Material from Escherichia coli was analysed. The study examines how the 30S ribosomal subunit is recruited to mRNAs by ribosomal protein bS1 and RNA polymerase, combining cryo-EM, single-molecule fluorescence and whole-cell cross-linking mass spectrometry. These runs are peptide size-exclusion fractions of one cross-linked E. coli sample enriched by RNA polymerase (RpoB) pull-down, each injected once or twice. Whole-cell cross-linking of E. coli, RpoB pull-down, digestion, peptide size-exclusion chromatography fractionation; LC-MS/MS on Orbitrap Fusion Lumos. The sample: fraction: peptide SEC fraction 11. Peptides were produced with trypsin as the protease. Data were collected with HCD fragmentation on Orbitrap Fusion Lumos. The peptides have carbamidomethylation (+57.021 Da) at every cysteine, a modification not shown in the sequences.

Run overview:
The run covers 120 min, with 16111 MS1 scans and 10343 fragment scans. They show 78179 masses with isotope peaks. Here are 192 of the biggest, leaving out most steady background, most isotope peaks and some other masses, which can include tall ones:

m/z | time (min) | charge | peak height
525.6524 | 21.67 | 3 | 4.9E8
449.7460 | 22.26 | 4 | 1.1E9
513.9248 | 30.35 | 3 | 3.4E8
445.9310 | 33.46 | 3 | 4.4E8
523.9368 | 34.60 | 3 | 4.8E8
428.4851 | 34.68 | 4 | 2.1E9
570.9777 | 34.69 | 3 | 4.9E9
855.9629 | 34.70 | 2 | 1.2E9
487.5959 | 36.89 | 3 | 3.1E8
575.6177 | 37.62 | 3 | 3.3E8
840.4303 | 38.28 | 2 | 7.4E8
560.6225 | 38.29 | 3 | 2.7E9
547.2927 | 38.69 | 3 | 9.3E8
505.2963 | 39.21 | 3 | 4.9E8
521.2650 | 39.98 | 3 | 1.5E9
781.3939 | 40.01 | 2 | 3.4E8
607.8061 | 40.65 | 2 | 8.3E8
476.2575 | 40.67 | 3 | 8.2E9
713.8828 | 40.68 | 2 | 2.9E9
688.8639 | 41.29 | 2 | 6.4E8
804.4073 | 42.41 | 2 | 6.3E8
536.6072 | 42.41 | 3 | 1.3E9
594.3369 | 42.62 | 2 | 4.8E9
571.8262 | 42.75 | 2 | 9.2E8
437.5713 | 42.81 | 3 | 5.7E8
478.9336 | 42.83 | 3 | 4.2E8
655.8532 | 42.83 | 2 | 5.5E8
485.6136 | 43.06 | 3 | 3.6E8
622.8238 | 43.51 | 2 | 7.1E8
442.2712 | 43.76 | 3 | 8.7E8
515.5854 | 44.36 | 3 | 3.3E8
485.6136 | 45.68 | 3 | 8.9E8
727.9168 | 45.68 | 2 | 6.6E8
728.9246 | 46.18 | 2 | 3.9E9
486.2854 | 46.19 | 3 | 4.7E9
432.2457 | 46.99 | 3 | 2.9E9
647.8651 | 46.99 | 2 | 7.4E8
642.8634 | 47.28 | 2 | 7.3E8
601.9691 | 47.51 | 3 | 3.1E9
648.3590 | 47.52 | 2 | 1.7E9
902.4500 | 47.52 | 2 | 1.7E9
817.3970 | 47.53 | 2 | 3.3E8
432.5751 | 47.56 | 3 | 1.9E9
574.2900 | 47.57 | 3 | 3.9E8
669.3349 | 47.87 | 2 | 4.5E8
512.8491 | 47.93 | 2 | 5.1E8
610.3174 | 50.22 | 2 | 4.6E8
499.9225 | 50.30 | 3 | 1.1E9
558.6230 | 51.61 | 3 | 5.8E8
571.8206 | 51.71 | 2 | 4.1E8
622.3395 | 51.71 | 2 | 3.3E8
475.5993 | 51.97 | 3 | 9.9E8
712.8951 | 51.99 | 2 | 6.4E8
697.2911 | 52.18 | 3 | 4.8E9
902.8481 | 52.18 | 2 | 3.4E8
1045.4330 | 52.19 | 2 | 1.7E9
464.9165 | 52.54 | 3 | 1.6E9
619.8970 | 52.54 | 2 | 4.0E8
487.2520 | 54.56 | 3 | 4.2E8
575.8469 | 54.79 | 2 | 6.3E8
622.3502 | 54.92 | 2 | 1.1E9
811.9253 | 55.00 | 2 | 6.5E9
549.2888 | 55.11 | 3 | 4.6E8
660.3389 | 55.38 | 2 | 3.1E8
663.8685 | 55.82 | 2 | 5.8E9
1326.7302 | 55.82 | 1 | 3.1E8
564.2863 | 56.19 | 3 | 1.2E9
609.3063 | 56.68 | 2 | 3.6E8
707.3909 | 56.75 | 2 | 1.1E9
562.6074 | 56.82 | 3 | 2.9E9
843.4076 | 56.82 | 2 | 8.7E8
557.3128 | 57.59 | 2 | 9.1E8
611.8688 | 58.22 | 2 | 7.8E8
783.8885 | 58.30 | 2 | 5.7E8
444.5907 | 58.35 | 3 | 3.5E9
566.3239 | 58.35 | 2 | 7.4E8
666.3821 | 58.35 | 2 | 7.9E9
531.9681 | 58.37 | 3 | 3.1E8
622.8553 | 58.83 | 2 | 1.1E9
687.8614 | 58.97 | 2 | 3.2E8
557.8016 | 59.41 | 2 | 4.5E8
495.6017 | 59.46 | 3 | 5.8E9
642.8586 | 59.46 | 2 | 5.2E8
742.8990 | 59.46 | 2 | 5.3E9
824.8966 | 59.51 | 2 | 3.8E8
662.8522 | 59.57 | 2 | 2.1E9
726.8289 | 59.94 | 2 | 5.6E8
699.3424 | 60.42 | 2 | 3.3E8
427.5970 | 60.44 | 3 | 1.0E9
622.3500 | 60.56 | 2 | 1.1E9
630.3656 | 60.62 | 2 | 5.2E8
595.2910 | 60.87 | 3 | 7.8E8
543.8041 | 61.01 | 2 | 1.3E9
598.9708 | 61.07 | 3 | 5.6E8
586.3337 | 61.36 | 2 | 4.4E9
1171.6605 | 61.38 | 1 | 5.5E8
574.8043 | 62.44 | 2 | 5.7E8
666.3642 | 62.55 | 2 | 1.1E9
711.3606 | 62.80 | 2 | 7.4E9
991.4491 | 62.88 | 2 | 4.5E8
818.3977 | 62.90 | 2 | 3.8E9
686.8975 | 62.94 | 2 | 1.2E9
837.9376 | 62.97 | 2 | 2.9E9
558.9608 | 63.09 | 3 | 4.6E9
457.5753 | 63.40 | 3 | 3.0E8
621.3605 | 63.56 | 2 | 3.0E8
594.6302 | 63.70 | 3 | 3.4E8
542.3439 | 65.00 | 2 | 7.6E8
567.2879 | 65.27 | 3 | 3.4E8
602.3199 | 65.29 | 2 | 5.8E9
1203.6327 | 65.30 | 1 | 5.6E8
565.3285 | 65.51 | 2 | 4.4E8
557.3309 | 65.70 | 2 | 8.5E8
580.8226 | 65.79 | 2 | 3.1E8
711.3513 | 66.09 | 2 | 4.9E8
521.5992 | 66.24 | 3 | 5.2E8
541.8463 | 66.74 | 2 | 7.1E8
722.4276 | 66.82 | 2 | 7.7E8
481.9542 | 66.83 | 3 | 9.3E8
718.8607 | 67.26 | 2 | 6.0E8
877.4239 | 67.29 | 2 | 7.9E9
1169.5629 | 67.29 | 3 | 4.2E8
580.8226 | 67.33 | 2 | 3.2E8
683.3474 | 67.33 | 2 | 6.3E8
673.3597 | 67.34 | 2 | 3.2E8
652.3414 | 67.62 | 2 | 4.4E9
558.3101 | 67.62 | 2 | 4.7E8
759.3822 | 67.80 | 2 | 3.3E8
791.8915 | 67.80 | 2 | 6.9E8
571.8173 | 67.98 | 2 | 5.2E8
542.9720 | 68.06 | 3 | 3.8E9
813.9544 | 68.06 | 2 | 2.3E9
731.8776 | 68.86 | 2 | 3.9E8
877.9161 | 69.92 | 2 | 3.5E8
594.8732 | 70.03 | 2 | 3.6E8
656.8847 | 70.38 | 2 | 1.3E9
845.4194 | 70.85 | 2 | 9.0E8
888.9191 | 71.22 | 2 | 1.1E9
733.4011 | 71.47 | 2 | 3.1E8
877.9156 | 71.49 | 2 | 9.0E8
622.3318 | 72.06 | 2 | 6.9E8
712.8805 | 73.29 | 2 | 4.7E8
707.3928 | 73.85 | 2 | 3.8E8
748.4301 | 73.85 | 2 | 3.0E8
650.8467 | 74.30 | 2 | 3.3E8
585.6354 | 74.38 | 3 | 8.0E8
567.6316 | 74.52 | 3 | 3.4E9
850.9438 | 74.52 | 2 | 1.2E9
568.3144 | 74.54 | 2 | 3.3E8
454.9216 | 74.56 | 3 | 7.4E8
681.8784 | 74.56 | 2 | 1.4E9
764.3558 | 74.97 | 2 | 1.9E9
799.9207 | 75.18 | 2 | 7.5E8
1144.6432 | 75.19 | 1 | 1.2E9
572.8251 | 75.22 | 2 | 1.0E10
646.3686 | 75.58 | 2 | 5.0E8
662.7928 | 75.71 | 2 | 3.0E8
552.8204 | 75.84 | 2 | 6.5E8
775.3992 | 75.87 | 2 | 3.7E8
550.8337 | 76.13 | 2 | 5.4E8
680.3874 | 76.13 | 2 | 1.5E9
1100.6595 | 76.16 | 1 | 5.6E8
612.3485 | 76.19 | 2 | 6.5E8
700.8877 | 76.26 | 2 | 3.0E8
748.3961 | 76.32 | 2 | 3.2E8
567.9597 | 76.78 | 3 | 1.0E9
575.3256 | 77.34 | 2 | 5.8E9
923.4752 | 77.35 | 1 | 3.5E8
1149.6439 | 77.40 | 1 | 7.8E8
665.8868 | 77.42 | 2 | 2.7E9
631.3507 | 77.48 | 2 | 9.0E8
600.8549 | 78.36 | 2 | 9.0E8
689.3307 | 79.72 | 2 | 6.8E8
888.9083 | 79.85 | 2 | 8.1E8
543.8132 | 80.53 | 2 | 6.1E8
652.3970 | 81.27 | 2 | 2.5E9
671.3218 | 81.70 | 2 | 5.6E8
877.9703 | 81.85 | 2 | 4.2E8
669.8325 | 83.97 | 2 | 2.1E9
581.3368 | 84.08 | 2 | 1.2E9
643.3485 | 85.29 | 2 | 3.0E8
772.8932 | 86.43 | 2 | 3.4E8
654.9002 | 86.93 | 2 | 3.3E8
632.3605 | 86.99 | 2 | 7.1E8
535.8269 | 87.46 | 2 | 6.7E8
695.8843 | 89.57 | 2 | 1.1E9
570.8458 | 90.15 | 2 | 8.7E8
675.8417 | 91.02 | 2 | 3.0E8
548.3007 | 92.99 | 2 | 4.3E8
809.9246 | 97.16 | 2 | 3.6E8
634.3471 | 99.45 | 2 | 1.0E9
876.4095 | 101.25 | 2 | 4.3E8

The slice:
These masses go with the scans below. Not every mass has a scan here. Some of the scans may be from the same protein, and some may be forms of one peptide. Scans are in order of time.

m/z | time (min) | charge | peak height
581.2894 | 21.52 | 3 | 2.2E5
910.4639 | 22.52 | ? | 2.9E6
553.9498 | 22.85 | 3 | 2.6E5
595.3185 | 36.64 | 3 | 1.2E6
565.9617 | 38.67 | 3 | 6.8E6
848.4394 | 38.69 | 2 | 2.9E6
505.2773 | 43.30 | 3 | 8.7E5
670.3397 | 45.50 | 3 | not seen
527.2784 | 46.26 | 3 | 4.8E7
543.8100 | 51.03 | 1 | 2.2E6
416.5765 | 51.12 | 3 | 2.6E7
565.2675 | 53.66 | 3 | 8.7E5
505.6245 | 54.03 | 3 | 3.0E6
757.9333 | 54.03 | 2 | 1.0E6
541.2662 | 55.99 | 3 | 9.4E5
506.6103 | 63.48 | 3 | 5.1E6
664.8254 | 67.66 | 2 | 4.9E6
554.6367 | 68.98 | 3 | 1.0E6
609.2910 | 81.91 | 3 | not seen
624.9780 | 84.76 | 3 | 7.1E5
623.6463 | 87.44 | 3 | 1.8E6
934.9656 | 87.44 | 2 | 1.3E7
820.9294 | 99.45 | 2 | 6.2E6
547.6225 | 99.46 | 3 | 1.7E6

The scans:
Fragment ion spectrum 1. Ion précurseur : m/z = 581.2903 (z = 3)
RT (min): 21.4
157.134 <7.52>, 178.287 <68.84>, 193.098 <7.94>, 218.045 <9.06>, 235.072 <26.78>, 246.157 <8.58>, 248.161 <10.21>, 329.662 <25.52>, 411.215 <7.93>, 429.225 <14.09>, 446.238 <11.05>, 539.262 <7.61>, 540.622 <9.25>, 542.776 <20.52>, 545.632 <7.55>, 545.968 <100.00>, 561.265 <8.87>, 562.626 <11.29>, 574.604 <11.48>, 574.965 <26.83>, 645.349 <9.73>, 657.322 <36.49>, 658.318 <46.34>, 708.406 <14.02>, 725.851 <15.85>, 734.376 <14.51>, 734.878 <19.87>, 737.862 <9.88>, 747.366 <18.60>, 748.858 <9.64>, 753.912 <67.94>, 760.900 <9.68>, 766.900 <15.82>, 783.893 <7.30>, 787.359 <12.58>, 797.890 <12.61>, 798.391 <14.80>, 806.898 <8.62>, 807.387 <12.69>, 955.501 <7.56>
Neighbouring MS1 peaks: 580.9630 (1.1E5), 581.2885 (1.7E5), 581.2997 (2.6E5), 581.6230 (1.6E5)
Peaks accounted for: 246.157 -> y2 +AR | 446.238 -> y4 +AE | 561.265 -> y5 +D | 658.318 -> y6 +P | 329.662 -> y6^2 | 787.359 -> y7 +E | 657.322 -> y12^2 | 725.851 -> y13^2 +H | 807.387 -> y14^2 +Y | 429.225 -> b3 +KYH | 955.501 -> b8 | 542.776 -> b9^2 +E | 748.858 -> b13^2 | 411.215 -> b3-H2O
Candidates:
1) KYHPDVSKEPDAEAR | 99%
From: Curved DNA-binding protein (cbpA, Q7AFV7)

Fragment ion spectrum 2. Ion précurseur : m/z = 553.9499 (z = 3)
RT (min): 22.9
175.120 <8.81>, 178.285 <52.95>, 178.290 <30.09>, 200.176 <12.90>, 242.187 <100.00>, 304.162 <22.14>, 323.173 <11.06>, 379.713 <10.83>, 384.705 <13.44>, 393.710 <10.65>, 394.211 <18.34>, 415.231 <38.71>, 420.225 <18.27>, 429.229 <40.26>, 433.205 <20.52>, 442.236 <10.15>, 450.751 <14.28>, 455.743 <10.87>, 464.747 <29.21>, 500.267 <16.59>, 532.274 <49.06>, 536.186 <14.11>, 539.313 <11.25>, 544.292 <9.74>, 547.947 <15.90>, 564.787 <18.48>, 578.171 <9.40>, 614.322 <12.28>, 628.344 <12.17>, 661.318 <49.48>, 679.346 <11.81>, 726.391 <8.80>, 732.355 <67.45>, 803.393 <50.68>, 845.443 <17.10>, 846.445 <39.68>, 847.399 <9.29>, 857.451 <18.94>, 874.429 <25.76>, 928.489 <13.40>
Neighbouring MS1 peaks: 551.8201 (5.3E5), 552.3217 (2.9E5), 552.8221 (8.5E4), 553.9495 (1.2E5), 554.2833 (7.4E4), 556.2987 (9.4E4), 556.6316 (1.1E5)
Peaks accounted for: 175.120 -> y1 +R | 304.162 -> y2 +Q[Deamidated] | 433.205 -> y3 +E | 732.355 -> y6 +IDA | 803.393 -> y7 +A | 874.429 -> y8 +A | 393.710 -> b7^2 | 857.451 -> b8 +A | 429.229 -> b8^2 | 928.489 -> b9 +A | 464.747 -> b9^2 | 614.322 -> b12^2 +IDA | 384.705 -> b7-H2O^2 | 420.225 -> b8-H2O^2 | 455.743 -> b9-H2O^2 | 547.947 -> p-H2O^3
Candidates:
1) QRASLETAAIDAEQ[Deamidated]R | 50%
2) QRASLETAIADAEQ[Deamidated]R | 15%
The peaks leave doubt about the order of one residue pair.

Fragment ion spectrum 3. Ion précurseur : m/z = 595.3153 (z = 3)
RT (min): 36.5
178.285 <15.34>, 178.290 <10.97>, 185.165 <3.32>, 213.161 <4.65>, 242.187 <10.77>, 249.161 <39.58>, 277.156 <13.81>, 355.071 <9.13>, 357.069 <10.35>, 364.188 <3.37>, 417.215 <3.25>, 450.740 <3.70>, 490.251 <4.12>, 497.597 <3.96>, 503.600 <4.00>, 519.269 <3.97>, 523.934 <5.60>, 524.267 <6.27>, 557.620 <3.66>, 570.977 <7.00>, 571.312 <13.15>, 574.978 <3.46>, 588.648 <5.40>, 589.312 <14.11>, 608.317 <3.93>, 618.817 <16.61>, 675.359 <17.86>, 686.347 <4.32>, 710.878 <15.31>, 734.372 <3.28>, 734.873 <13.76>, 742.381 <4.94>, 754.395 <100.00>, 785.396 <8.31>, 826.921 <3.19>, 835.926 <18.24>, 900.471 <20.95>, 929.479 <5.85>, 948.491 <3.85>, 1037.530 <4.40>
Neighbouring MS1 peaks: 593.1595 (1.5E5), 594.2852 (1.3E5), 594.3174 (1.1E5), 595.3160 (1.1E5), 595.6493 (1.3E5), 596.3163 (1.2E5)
Peaks accounted for: 900.471 -> y7 | 450.740 -> y7^2 | 1037.530 -> y8 +H | 519.269 -> y8^2 | 618.817 -> y10^2 +AQ | 675.359 -> y11^2 +I | 710.878 -> y12^2 +A | 754.395 -> y13^2 +S | 835.926 -> y14^2 +Y | 557.620 -> y14^3 | 277.156 -> b2 +LY | 364.188 -> b3 +S | 826.921 -> y14-H2O^2 | 417.215 -> b4-H2O | 249.161 -> a2 | 589.312 -> p-H2O^3
Candidates:
1) LYSAIAQHPHYNTIR | 99%
From: Protein YdcF (ydcF, P34209)

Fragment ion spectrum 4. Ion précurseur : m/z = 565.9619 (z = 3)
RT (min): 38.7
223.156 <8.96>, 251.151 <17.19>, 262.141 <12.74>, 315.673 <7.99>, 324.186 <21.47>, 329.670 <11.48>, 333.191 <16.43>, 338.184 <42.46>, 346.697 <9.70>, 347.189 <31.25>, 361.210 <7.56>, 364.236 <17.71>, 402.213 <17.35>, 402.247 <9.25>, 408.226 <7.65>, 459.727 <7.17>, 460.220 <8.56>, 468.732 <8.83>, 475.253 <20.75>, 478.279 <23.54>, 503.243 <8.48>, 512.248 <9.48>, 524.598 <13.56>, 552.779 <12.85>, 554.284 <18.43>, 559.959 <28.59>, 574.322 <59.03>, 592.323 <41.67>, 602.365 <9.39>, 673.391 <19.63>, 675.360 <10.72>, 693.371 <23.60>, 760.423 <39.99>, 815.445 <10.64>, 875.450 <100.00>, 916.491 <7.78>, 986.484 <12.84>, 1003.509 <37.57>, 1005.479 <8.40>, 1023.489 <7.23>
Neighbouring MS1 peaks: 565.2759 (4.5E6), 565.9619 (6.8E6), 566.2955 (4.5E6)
Peaks accounted for: 262.141 -> y2 +DK | 361.210 -> y3 +V | 475.253 -> y4 +N | 574.322 -> y5 +V | 673.391 -> y6 +V | 760.423 -> y7 +S | 875.450 -> y8 +D | 1003.509 -> y9 +Q | 552.779 -> y10^2 +T | 251.151 -> b2 +HI | 364.236 -> b3 +I | 478.279 -> b4 +N | 592.323 -> b5 +N | 693.371 -> b6 +T | 347.189 -> b6^2 | 468.732 -> b8^2 +QD | 1023.489 -> b9 +S | 512.248 -> b9^2 | 986.484 -> y9-NH3 | 675.360 -> b6-H2O | 338.184 -> b6-H2O^2 | 402.213 -> b7-H2O^2 | 459.727 -> b8-H2O^2 | 460.220 -> b8-NH3^2 | 1005.479 -> b9-H2O | 503.243 -> b9-H2O^2 | 223.156 -> a2 | 559.959 -> p-H2O^3
Candidates:
1) HIINNTQDSVVNVDK | 99%
From: dTDP-glucose 4,6-dehydratase 1 (rfbB, P37759)

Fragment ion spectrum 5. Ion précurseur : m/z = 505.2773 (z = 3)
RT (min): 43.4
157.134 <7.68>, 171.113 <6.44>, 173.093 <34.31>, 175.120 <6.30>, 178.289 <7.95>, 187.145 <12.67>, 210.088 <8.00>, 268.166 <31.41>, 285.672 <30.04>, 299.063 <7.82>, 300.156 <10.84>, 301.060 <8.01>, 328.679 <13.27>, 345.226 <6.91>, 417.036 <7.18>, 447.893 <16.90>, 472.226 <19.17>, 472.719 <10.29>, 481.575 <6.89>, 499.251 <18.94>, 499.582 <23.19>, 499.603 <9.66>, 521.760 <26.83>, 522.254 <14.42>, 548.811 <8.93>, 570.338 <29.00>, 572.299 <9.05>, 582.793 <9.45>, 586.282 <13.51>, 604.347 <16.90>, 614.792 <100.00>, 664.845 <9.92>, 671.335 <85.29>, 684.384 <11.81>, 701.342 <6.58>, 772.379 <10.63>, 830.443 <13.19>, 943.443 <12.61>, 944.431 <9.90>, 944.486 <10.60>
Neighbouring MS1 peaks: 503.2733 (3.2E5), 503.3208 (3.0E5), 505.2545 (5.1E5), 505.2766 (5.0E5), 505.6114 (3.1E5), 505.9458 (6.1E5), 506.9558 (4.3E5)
Peaks accounted for: 175.120 -> y1 +R | 345.226 -> y3 +GI | 570.338 -> y5 +PQ | 285.672 -> y5^2 | 684.384 -> y6 +N | 604.347 -> b6 | 830.443 -> b8 +PE | 944.486 -> b9 +N | 499.603 -> p-NH3^3
Candidates:
1) KGFLASPENPQGIR | 99%
From: Biotin sulfoxide reductase (bisC, P20099)
Apparently also in the isolation window: ATLGEVGNAEHM[Oxidation]LR, 3+, precursor 505.25. Ions: 173.093 -> b2 | 572.299 -> y4 | 701.342 -> y5 | 772.379 -> y6 | 943.443 -> y8

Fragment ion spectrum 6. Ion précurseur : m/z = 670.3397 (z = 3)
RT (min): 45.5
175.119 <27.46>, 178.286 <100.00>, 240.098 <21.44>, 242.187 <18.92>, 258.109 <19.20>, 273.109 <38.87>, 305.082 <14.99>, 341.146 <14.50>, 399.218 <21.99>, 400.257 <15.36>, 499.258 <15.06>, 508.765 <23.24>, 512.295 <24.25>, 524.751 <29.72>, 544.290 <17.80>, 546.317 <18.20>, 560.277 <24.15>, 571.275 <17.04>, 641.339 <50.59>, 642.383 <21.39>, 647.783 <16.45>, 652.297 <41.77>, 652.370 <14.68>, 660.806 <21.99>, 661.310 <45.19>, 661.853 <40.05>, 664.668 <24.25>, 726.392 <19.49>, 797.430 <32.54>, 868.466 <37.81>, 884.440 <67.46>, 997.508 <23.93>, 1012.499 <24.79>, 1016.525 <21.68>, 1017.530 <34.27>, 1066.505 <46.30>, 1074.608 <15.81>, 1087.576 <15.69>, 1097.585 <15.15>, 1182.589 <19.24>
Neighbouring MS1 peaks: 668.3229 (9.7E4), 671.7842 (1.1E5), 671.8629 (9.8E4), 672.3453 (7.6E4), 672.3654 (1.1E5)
Peaks accounted for: 175.119 -> y1 +R | 512.295 -> y4 +SLH | 641.339 -> y5 +E | 884.440 -> y7 +GW | 1012.499 -> y8 +Q | 571.275 -> y9^2 +E | 726.392 -> b6 | 797.430 -> b7 +A | 399.218 -> b7^2 | 868.466 -> b8 +A | 997.508 -> b9 +E | 499.258 -> b9^2 | 1182.589 -> b11 +QG | 664.668 -> p-NH3^3
Candidates:
1) ARIEQQAAEQGWESLHR | 99%
From: tRNA dimethylallyltransferase (miaA, Q8XDN3)

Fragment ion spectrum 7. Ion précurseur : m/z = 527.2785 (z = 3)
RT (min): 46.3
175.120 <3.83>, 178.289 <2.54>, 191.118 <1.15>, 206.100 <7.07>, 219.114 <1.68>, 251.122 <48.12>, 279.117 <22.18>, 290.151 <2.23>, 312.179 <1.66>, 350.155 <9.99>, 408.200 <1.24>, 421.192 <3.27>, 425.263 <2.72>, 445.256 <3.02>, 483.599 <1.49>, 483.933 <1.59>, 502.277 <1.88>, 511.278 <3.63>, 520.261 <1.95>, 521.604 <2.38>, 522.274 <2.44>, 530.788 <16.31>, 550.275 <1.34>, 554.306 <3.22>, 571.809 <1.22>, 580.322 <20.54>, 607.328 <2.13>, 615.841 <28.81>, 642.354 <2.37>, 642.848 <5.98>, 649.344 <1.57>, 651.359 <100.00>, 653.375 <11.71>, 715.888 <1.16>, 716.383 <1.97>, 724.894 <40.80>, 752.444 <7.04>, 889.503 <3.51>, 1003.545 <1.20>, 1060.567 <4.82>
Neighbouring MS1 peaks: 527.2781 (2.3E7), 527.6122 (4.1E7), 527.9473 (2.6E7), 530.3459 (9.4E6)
Peaks accounted for: 175.120 -> y1 +R | 312.179 -> y2 +H | 425.263 -> y3 +L | 554.306 -> y4 +E | 653.375 -> y5 +V | 752.444 -> y6 +V | 889.503 -> y7 +H | 445.256 -> y7^2 | 1003.545 -> y8 +N | 502.277 -> y8^2 | 1060.567 -> y9 +G | 530.788 -> y9^2 | 580.322 -> y10^2 +V | 615.841 -> y11^2 +A | 651.359 -> y12^2 +A | 724.894 -> y13^2 +F | 483.599 -> y13^3 | 279.117 -> b2 +MF | 350.155 -> b3 +A | 421.192 -> b4 +A | 520.261 -> b5 +V | 522.274 -> y9-NH3^2 | 571.809 -> y10-NH3^2 | 607.328 -> y11-NH3^2 | 642.354 -> y12-H2O^2 | 642.848 -> y12-NH3^2 | 715.888 -> y13-H2O^2 | 716.383 -> y13-NH3^2 | 251.122 -> a2 | 521.604 -> p-NH3^3 | 191.118 -> internal FA-CO | 219.114 -> internal FA | 290.151 -> internal FAA | 408.200 -> internal VGNH | 483.933 -> y13^3+i
Candidates:
1) MFAAVGNHVVELHR | 99%
From: Ribosomal small subunit pseudouridine synthase A (rsuA, P0AA45)

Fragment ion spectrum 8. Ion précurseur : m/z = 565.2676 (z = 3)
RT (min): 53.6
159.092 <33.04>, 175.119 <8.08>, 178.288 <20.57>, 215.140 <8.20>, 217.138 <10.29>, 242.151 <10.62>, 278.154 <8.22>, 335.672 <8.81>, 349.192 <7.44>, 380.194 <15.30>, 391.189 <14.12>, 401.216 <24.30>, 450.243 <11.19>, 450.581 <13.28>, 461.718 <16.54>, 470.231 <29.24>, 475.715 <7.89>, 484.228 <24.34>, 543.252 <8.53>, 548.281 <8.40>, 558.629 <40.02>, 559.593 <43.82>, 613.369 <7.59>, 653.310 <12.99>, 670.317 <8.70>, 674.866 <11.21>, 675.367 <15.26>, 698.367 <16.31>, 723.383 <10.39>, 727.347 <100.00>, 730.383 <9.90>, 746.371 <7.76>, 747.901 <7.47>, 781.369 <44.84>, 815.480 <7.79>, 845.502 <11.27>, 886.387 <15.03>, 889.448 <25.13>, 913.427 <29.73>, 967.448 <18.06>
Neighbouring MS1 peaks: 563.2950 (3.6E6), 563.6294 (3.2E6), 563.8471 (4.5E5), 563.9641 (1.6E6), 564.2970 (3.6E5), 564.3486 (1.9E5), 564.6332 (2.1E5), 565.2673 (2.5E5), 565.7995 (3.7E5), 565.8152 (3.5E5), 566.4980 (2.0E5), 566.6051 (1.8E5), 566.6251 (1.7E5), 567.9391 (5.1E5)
Peaks accounted for: 278.154 -> y2 +MK | 349.192 -> y3 +A | 450.243 -> y4 +T | 727.347 -> y6 +YN | 913.427 -> y7 +W | 380.194 -> b3 +LEH | 653.310 -> b5 +IC | 781.369 -> b6 +Q | 391.189 -> b6^2 | 967.448 -> b7 +W | 484.228 -> b7^2 | 475.715 -> b7-NH3^2 | 215.140 -> a2 | 559.593 -> p-NH3^3 | 159.092 -> immonium W
Candidates:
1) LEHICQWYNTAMK | 99%
From: Putative N-acetylmannosamine-6-phosphate 2-epimerase (nanE, Q8X9G9)

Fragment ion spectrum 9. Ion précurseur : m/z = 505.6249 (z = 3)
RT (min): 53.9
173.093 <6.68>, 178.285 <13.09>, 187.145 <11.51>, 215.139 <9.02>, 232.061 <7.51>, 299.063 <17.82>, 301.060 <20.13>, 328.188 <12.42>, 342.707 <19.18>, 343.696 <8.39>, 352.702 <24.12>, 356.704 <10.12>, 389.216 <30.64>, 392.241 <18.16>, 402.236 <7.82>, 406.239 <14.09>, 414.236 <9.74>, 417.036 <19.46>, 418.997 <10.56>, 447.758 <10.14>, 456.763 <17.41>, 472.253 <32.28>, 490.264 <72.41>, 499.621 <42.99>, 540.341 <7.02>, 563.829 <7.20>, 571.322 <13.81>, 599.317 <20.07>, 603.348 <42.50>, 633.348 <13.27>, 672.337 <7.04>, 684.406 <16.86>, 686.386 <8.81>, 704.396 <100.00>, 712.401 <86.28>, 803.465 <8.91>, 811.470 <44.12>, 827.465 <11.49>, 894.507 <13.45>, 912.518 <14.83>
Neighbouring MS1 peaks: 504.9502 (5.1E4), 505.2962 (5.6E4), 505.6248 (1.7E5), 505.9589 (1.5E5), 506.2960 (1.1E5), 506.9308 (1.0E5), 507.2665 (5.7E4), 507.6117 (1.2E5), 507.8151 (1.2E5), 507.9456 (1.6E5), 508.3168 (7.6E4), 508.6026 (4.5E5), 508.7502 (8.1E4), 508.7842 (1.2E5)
Peaks accounted for: 389.216 -> y4 | 490.264 -> y5 +T | 603.348 -> y6 +L | 704.396 -> y7 +T | 352.702 -> y7^2 | 803.465 -> y8 +V | 402.236 -> y8^2 | 599.317 -> b5 | 712.401 -> b6 +L | 356.704 -> b6^2 | 811.470 -> b7 +V | 406.239 -> b7^2 | 912.518 -> b8 +T | 456.763 -> b8^2 | 563.829 -> b10^2 +LT | 472.253 -> y5-H2O | 686.386 -> y7-H2O | 343.696 -> y7-H2O^2 | 894.507 -> b8-H2O | 447.758 -> b8-H2O^2 | 571.322 -> a5 | 684.406 -> a6 | 499.621 -> p-H2O^3 | 187.145 -> internal TL-CO | 215.139 -> internal TL
Candidates:
1) ALREELVTLTGGQK | 90%
From: Oxygen-insensitive NADPH nitroreductase (nfsA, P17117)

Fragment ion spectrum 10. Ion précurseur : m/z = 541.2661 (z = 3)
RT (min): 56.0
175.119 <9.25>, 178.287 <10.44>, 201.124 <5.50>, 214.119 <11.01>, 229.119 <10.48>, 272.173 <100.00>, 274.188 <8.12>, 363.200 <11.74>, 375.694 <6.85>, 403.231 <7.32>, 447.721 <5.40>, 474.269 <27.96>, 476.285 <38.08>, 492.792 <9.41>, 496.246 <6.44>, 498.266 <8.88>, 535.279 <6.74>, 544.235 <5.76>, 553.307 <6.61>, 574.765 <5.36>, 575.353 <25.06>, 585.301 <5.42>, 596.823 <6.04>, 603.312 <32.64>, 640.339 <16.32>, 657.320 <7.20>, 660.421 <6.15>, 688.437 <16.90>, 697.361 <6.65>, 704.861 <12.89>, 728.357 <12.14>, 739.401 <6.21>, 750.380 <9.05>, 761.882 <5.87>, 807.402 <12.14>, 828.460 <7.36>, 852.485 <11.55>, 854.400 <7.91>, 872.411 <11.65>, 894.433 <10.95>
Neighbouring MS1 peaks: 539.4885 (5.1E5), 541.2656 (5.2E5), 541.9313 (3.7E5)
Peaks accounted for: 175.119 -> y1 +R | 274.188 -> y2 +V | 403.231 -> y3 +E | 474.269 -> y4 +A | 603.312 -> y5 +E | 750.380 -> y6 +F | 375.694 -> y6^2 | 807.402 -> y7 +G | 894.433 -> y8 +S | 447.721 -> y8^2 | 544.235 -> b4 | 657.320 -> b5 +L | 728.357 -> b6 +A | 872.411 -> b8 +SG | 574.765 -> b10^2 +FE | 585.301 -> y5-H2O | 854.400 -> b8-H2O
Candidates:
1) FHQMLASGFEAEVR | 99%
From: tRNA dimethylallyltransferase (miaA, Q8XDN3)

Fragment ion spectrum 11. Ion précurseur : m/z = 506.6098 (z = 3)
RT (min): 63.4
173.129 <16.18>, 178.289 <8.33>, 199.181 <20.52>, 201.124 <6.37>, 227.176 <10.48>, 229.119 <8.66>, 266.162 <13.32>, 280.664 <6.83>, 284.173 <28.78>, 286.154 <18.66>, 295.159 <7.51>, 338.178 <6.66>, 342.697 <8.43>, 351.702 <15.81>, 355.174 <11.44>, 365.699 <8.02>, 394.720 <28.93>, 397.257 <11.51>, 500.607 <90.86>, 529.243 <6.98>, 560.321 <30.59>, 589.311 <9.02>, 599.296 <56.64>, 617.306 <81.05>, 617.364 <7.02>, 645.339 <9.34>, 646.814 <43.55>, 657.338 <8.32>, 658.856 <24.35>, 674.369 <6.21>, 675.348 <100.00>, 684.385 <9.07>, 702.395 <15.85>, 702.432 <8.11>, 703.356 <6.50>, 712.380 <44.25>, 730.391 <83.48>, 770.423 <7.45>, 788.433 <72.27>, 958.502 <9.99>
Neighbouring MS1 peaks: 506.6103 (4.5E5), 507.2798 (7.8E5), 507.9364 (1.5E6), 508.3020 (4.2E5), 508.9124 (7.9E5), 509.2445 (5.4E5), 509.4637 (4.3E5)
Peaks accounted for: 284.173 -> y2 +HK | 397.257 -> y3 +L | 560.321 -> y4 +Y | 280.664 -> y4^2 | 675.348 -> y5 +D | 338.178 -> y5^2 | 788.433 -> y6 +L | 394.720 -> y6^2 | 617.306 -> b5 | 730.391 -> b6 +I | 365.699 -> b6^2 | 958.502 -> b8 +LD | 266.162 -> y2-H2O | 657.338 -> y5-H2O | 770.423 -> y6-H2O | 355.174 -> b3-H2O | 599.296 -> b5-H2O | 712.380 -> b6-H2O | 589.311 -> a5 | 702.395 -> a6 | 500.607 -> p-H2O^3 | 199.181 -> internal IL-CO | 201.124 -> internal LD-CO | 227.176 -> internal IL | 229.119 -> internal LD | 529.243 -> internal DYLH
Candidates:
1) ESRPFILDYLHK | 99%
From: Oxygen-insensitive NADPH nitroreductase (nfsA, P17117)

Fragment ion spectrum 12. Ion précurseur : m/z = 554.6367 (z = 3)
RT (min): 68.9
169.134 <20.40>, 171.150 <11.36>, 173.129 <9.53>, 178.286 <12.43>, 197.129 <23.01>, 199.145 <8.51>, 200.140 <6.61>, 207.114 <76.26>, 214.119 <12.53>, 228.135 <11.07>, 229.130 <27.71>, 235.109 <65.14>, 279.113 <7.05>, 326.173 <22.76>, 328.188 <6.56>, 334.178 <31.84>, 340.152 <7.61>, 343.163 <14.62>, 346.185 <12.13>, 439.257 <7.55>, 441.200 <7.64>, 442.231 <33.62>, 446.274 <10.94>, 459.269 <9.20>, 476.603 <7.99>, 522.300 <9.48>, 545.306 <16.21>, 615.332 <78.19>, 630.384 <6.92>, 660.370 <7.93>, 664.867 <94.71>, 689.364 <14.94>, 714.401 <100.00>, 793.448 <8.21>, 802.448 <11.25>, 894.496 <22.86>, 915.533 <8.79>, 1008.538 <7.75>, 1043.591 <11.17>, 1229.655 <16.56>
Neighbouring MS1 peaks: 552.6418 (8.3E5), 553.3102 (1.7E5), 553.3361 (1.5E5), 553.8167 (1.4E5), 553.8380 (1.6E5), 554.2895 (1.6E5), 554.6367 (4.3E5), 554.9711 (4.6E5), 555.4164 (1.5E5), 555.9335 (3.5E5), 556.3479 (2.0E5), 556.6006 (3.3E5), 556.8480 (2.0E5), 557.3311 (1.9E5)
Peaks accounted for: 689.364 -> y5 | 802.448 -> y6 +I | 915.533 -> y7 +L | 1043.591 -> y9 +GA | 522.300 -> y9^2 | 1229.655 -> y11 +GE | 615.332 -> y11^2 | 664.867 -> y12^2 +V | 714.401 -> y13^2 +V | 476.603 -> y13^3 | 235.109 -> b2 +AY | 334.178 -> b3 +V | 207.114 -> a2 | 171.150 -> internal VV-CO | 199.145 -> internal VV | 343.163 -> internal VGEG
Candidates:
1) AYVVGEGALIHELYK | 99%
From: Ribonucleotide monophosphatase NagD (nagD, P0AF25)

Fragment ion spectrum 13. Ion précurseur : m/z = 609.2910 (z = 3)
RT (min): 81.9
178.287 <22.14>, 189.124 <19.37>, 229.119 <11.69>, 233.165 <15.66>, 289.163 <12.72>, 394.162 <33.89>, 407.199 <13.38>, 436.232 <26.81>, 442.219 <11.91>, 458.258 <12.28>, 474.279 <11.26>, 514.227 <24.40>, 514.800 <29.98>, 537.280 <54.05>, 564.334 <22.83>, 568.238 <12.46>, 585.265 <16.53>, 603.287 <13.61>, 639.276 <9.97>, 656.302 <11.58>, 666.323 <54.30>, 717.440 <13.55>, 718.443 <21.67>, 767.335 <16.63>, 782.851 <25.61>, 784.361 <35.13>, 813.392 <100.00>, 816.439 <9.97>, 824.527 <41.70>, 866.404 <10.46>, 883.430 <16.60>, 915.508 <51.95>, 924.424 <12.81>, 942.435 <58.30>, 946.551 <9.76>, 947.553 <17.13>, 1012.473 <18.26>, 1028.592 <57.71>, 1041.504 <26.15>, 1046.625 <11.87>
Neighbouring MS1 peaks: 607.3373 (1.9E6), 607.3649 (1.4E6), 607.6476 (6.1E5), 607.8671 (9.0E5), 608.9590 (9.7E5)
Peaks accounted for: 784.361 -> y6 | 883.430 -> y7 +V | 442.219 -> y7^2 | 603.287 -> b10^2 | 767.335 -> y6-NH3 | 866.404 -> y7-NH3
Candidates:
1) KSQDAFEHVYGM[Oxidation]LER | 55%
From: Low molecular weight protein-tyrosine-phosphatase Etp (etp, P0ACZ3), if the peptide is right

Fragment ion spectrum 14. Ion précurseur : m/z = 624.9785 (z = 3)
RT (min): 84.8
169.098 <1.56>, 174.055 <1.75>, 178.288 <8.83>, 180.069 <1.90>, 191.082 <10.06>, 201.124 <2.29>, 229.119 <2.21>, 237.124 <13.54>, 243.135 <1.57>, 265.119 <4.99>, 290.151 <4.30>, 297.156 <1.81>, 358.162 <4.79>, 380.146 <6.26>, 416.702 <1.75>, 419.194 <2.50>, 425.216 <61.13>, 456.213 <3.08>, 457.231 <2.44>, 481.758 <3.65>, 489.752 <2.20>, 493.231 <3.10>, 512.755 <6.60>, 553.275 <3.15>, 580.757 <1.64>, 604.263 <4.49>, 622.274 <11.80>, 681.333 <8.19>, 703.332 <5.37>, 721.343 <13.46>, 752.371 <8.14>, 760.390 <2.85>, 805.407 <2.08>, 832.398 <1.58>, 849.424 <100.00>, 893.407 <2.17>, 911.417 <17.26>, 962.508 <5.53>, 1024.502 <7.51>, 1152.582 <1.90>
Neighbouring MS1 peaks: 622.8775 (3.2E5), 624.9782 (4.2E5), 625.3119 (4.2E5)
Peaks accounted for: 553.275 -> y4 | 681.333 -> y5 +Q | 752.371 -> y6 +A | 849.424 -> y7 +P | 425.216 -> y7^2 | 962.508 -> y8 +I | 481.758 -> y8^2 | 1152.582 -> y9 +W[Trp->Kynurenin] | 265.119 -> b2 +TY | 380.146 -> b3 +D | 493.231 -> b4 +L | 622.274 -> b5 +E | 721.343 -> b6 +V | 911.417 -> b7 +W[Trp->Kynurenin] | 1024.502 -> b8 +I | 832.398 -> y7-NH3 | 416.702 -> y7-NH3^2 | 604.263 -> b5-H2O | 703.332 -> b6-H2O | 893.407 -> b7-H2O | 237.124 -> a2 | 169.098 -> internal PA | 201.124 -> internal DL-CO | 229.119 -> internal DL | 243.135 -> internal LE | 290.151 -> internal VW[Trp->Kynurenin] | 297.156 -> internal PAQ | 358.162 -> internal DLE | 419.194 -> internal EVW[Trp->Kynurenin] | 457.231 -> internal DLEV
Candidates:
1) TYDLEVW[Trp->Kynurenin]IPAQNTYR | 90%
From: Serine--tRNA ligase (serS, P0A8L3)

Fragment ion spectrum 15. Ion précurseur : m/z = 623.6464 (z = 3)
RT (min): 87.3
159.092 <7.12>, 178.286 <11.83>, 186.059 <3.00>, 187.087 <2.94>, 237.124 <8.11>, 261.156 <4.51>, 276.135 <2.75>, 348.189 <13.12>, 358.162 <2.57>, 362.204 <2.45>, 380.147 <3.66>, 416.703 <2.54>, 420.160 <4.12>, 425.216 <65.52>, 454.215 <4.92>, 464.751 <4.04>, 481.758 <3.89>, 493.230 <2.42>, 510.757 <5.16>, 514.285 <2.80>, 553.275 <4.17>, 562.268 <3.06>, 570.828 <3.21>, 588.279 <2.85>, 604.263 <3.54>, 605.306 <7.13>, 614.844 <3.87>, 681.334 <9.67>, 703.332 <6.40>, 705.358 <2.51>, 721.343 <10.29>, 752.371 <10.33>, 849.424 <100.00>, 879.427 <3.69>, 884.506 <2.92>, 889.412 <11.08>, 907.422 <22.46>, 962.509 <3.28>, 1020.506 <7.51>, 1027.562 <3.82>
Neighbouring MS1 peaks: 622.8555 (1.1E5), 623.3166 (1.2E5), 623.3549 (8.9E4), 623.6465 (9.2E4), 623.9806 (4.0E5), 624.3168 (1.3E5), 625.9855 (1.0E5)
Against scan 14, the neutral mass is about 4.00 Da lighter. Shared peaks include that scan's b6, y4, y5, y6, y7, y7^2, y8 and y8^2. Moved by the same mass: scan 14's b7 to 907.422, b8 to 1020.506.
Peaks accounted for: 553.275 -> y4 | 681.334 -> y5 +Q | 752.371 -> y6 +A | 849.424 -> y7 +P | 425.216 -> y7^2 | 962.509 -> y8 +I | 481.758 -> y8^2 | 380.147 -> b3 +TYD | 493.230 -> b4 +L | 721.343 -> b6 +EV | 907.422 -> b7 +W | 1020.506 -> b8 +I | 416.703 -> y7-NH3^2 | 604.263 -> b5-H2O | 703.332 -> b6-H2O | 889.412 -> b7-H2O | 237.124 -> a2 | 879.427 -> a7 | 358.162 -> internal DLE | 159.092 -> immonium W
Candidates:
1) TYDLEVWIPAQNTYR | 99%
From: Serine--tRNA ligase (serS, P0A8L3)

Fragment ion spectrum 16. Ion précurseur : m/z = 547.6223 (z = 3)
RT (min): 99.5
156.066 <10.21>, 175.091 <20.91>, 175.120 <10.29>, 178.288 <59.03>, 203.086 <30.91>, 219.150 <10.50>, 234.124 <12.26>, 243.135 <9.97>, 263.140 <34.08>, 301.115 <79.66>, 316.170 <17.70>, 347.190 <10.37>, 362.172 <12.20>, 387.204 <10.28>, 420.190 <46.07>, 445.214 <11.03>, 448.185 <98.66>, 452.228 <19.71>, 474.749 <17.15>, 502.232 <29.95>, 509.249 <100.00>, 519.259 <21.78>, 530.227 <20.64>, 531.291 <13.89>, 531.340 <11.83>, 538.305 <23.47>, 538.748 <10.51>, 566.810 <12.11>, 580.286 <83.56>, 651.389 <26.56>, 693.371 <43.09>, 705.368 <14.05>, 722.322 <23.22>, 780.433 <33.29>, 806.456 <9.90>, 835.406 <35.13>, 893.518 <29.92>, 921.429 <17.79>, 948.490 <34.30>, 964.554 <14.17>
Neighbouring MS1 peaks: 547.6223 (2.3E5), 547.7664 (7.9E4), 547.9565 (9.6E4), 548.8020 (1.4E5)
Peaks accounted for: 175.120 -> y1 +R | 452.228 -> y4 +YGG | 509.249 -> y5 +G | 580.286 -> y6 +A | 693.371 -> y7 +L | 347.190 -> y7^2 | 806.456 -> y8 +L | 722.322 -> b7 | 835.406 -> b8 +L | 948.490 -> b9 +L
Candidates:
1) MGAYAIDLLLAGYGGR | 90%
From: ATP-dependent 6-phosphofructokinase isozyme 1 (pfkA, P0A797)

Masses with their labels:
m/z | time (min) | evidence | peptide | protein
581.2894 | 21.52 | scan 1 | KYHPDVSKEPDAEAR | cbpA
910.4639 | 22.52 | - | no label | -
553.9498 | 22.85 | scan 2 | QRASLETAAIDAEQ[Deamidated]R (uncertain) | -
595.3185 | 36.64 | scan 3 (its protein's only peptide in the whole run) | LYSAIAQHPHYNTIR | ydcF (rests on one peptide)
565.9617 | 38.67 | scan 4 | HIINNTQDSVVNVDK | rfbB
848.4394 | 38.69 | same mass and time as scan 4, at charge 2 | HIINNTQDSVVNVDK | rfbB
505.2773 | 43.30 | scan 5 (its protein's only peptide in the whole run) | KGFLASPENPQGIR | bisC (rests on one peptide)
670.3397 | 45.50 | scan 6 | ARIEQQAAEQGWESLHR | miaA
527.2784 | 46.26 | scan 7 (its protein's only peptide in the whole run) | MFAAVGNHVVELHR | rsuA (rests on one peptide)
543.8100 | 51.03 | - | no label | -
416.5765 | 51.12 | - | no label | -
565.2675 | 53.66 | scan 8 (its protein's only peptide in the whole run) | LEHICQWYNTAMK | nanE (rests on one peptide)
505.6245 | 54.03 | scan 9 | ALREELVTLTGGQK | nfsA
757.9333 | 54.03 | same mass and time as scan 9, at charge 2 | ALREELVTLTGGQK | nfsA
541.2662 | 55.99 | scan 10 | FHQMLASGFEAEVR | miaA
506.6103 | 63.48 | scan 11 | ESRPFILDYLHK | nfsA
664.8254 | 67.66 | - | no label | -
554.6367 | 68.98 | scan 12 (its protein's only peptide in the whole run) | AYVVGEGALIHELYK | nagD (rests on one peptide)
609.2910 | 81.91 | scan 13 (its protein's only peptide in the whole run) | KSQDAFEHVYGM[Oxidation]LER (uncertain) | etp, if the peptide is right (rests on one peptide)
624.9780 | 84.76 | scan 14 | TYDLEVW[Trp->Kynurenin]IPAQNTYR | serS
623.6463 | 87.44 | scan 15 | TYDLEVWIPAQNTYR | serS
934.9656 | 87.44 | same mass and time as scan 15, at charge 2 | TYDLEVWIPAQNTYR | serS
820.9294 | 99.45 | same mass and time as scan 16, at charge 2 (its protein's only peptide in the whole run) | MGAYAIDLLLAGYGGR | pfkA (rests on one peptide)
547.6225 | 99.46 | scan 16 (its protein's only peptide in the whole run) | MGAYAIDLLLAGYGGR | pfkA (rests on one peptide)

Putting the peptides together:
- Scans 6 and 10: 2 peptides of tRNA dimethylallyltransferase (miaA, Q8XDN3). These scans cover residues 131-147 and 218-231 of its 316 residues.
- Scans 9 and 11: 2 peptides of Oxygen-insensitive NADPH nitroreductase (nfsA, P17117). These scans cover residues 55-68 and 223-234 of its 240 residues.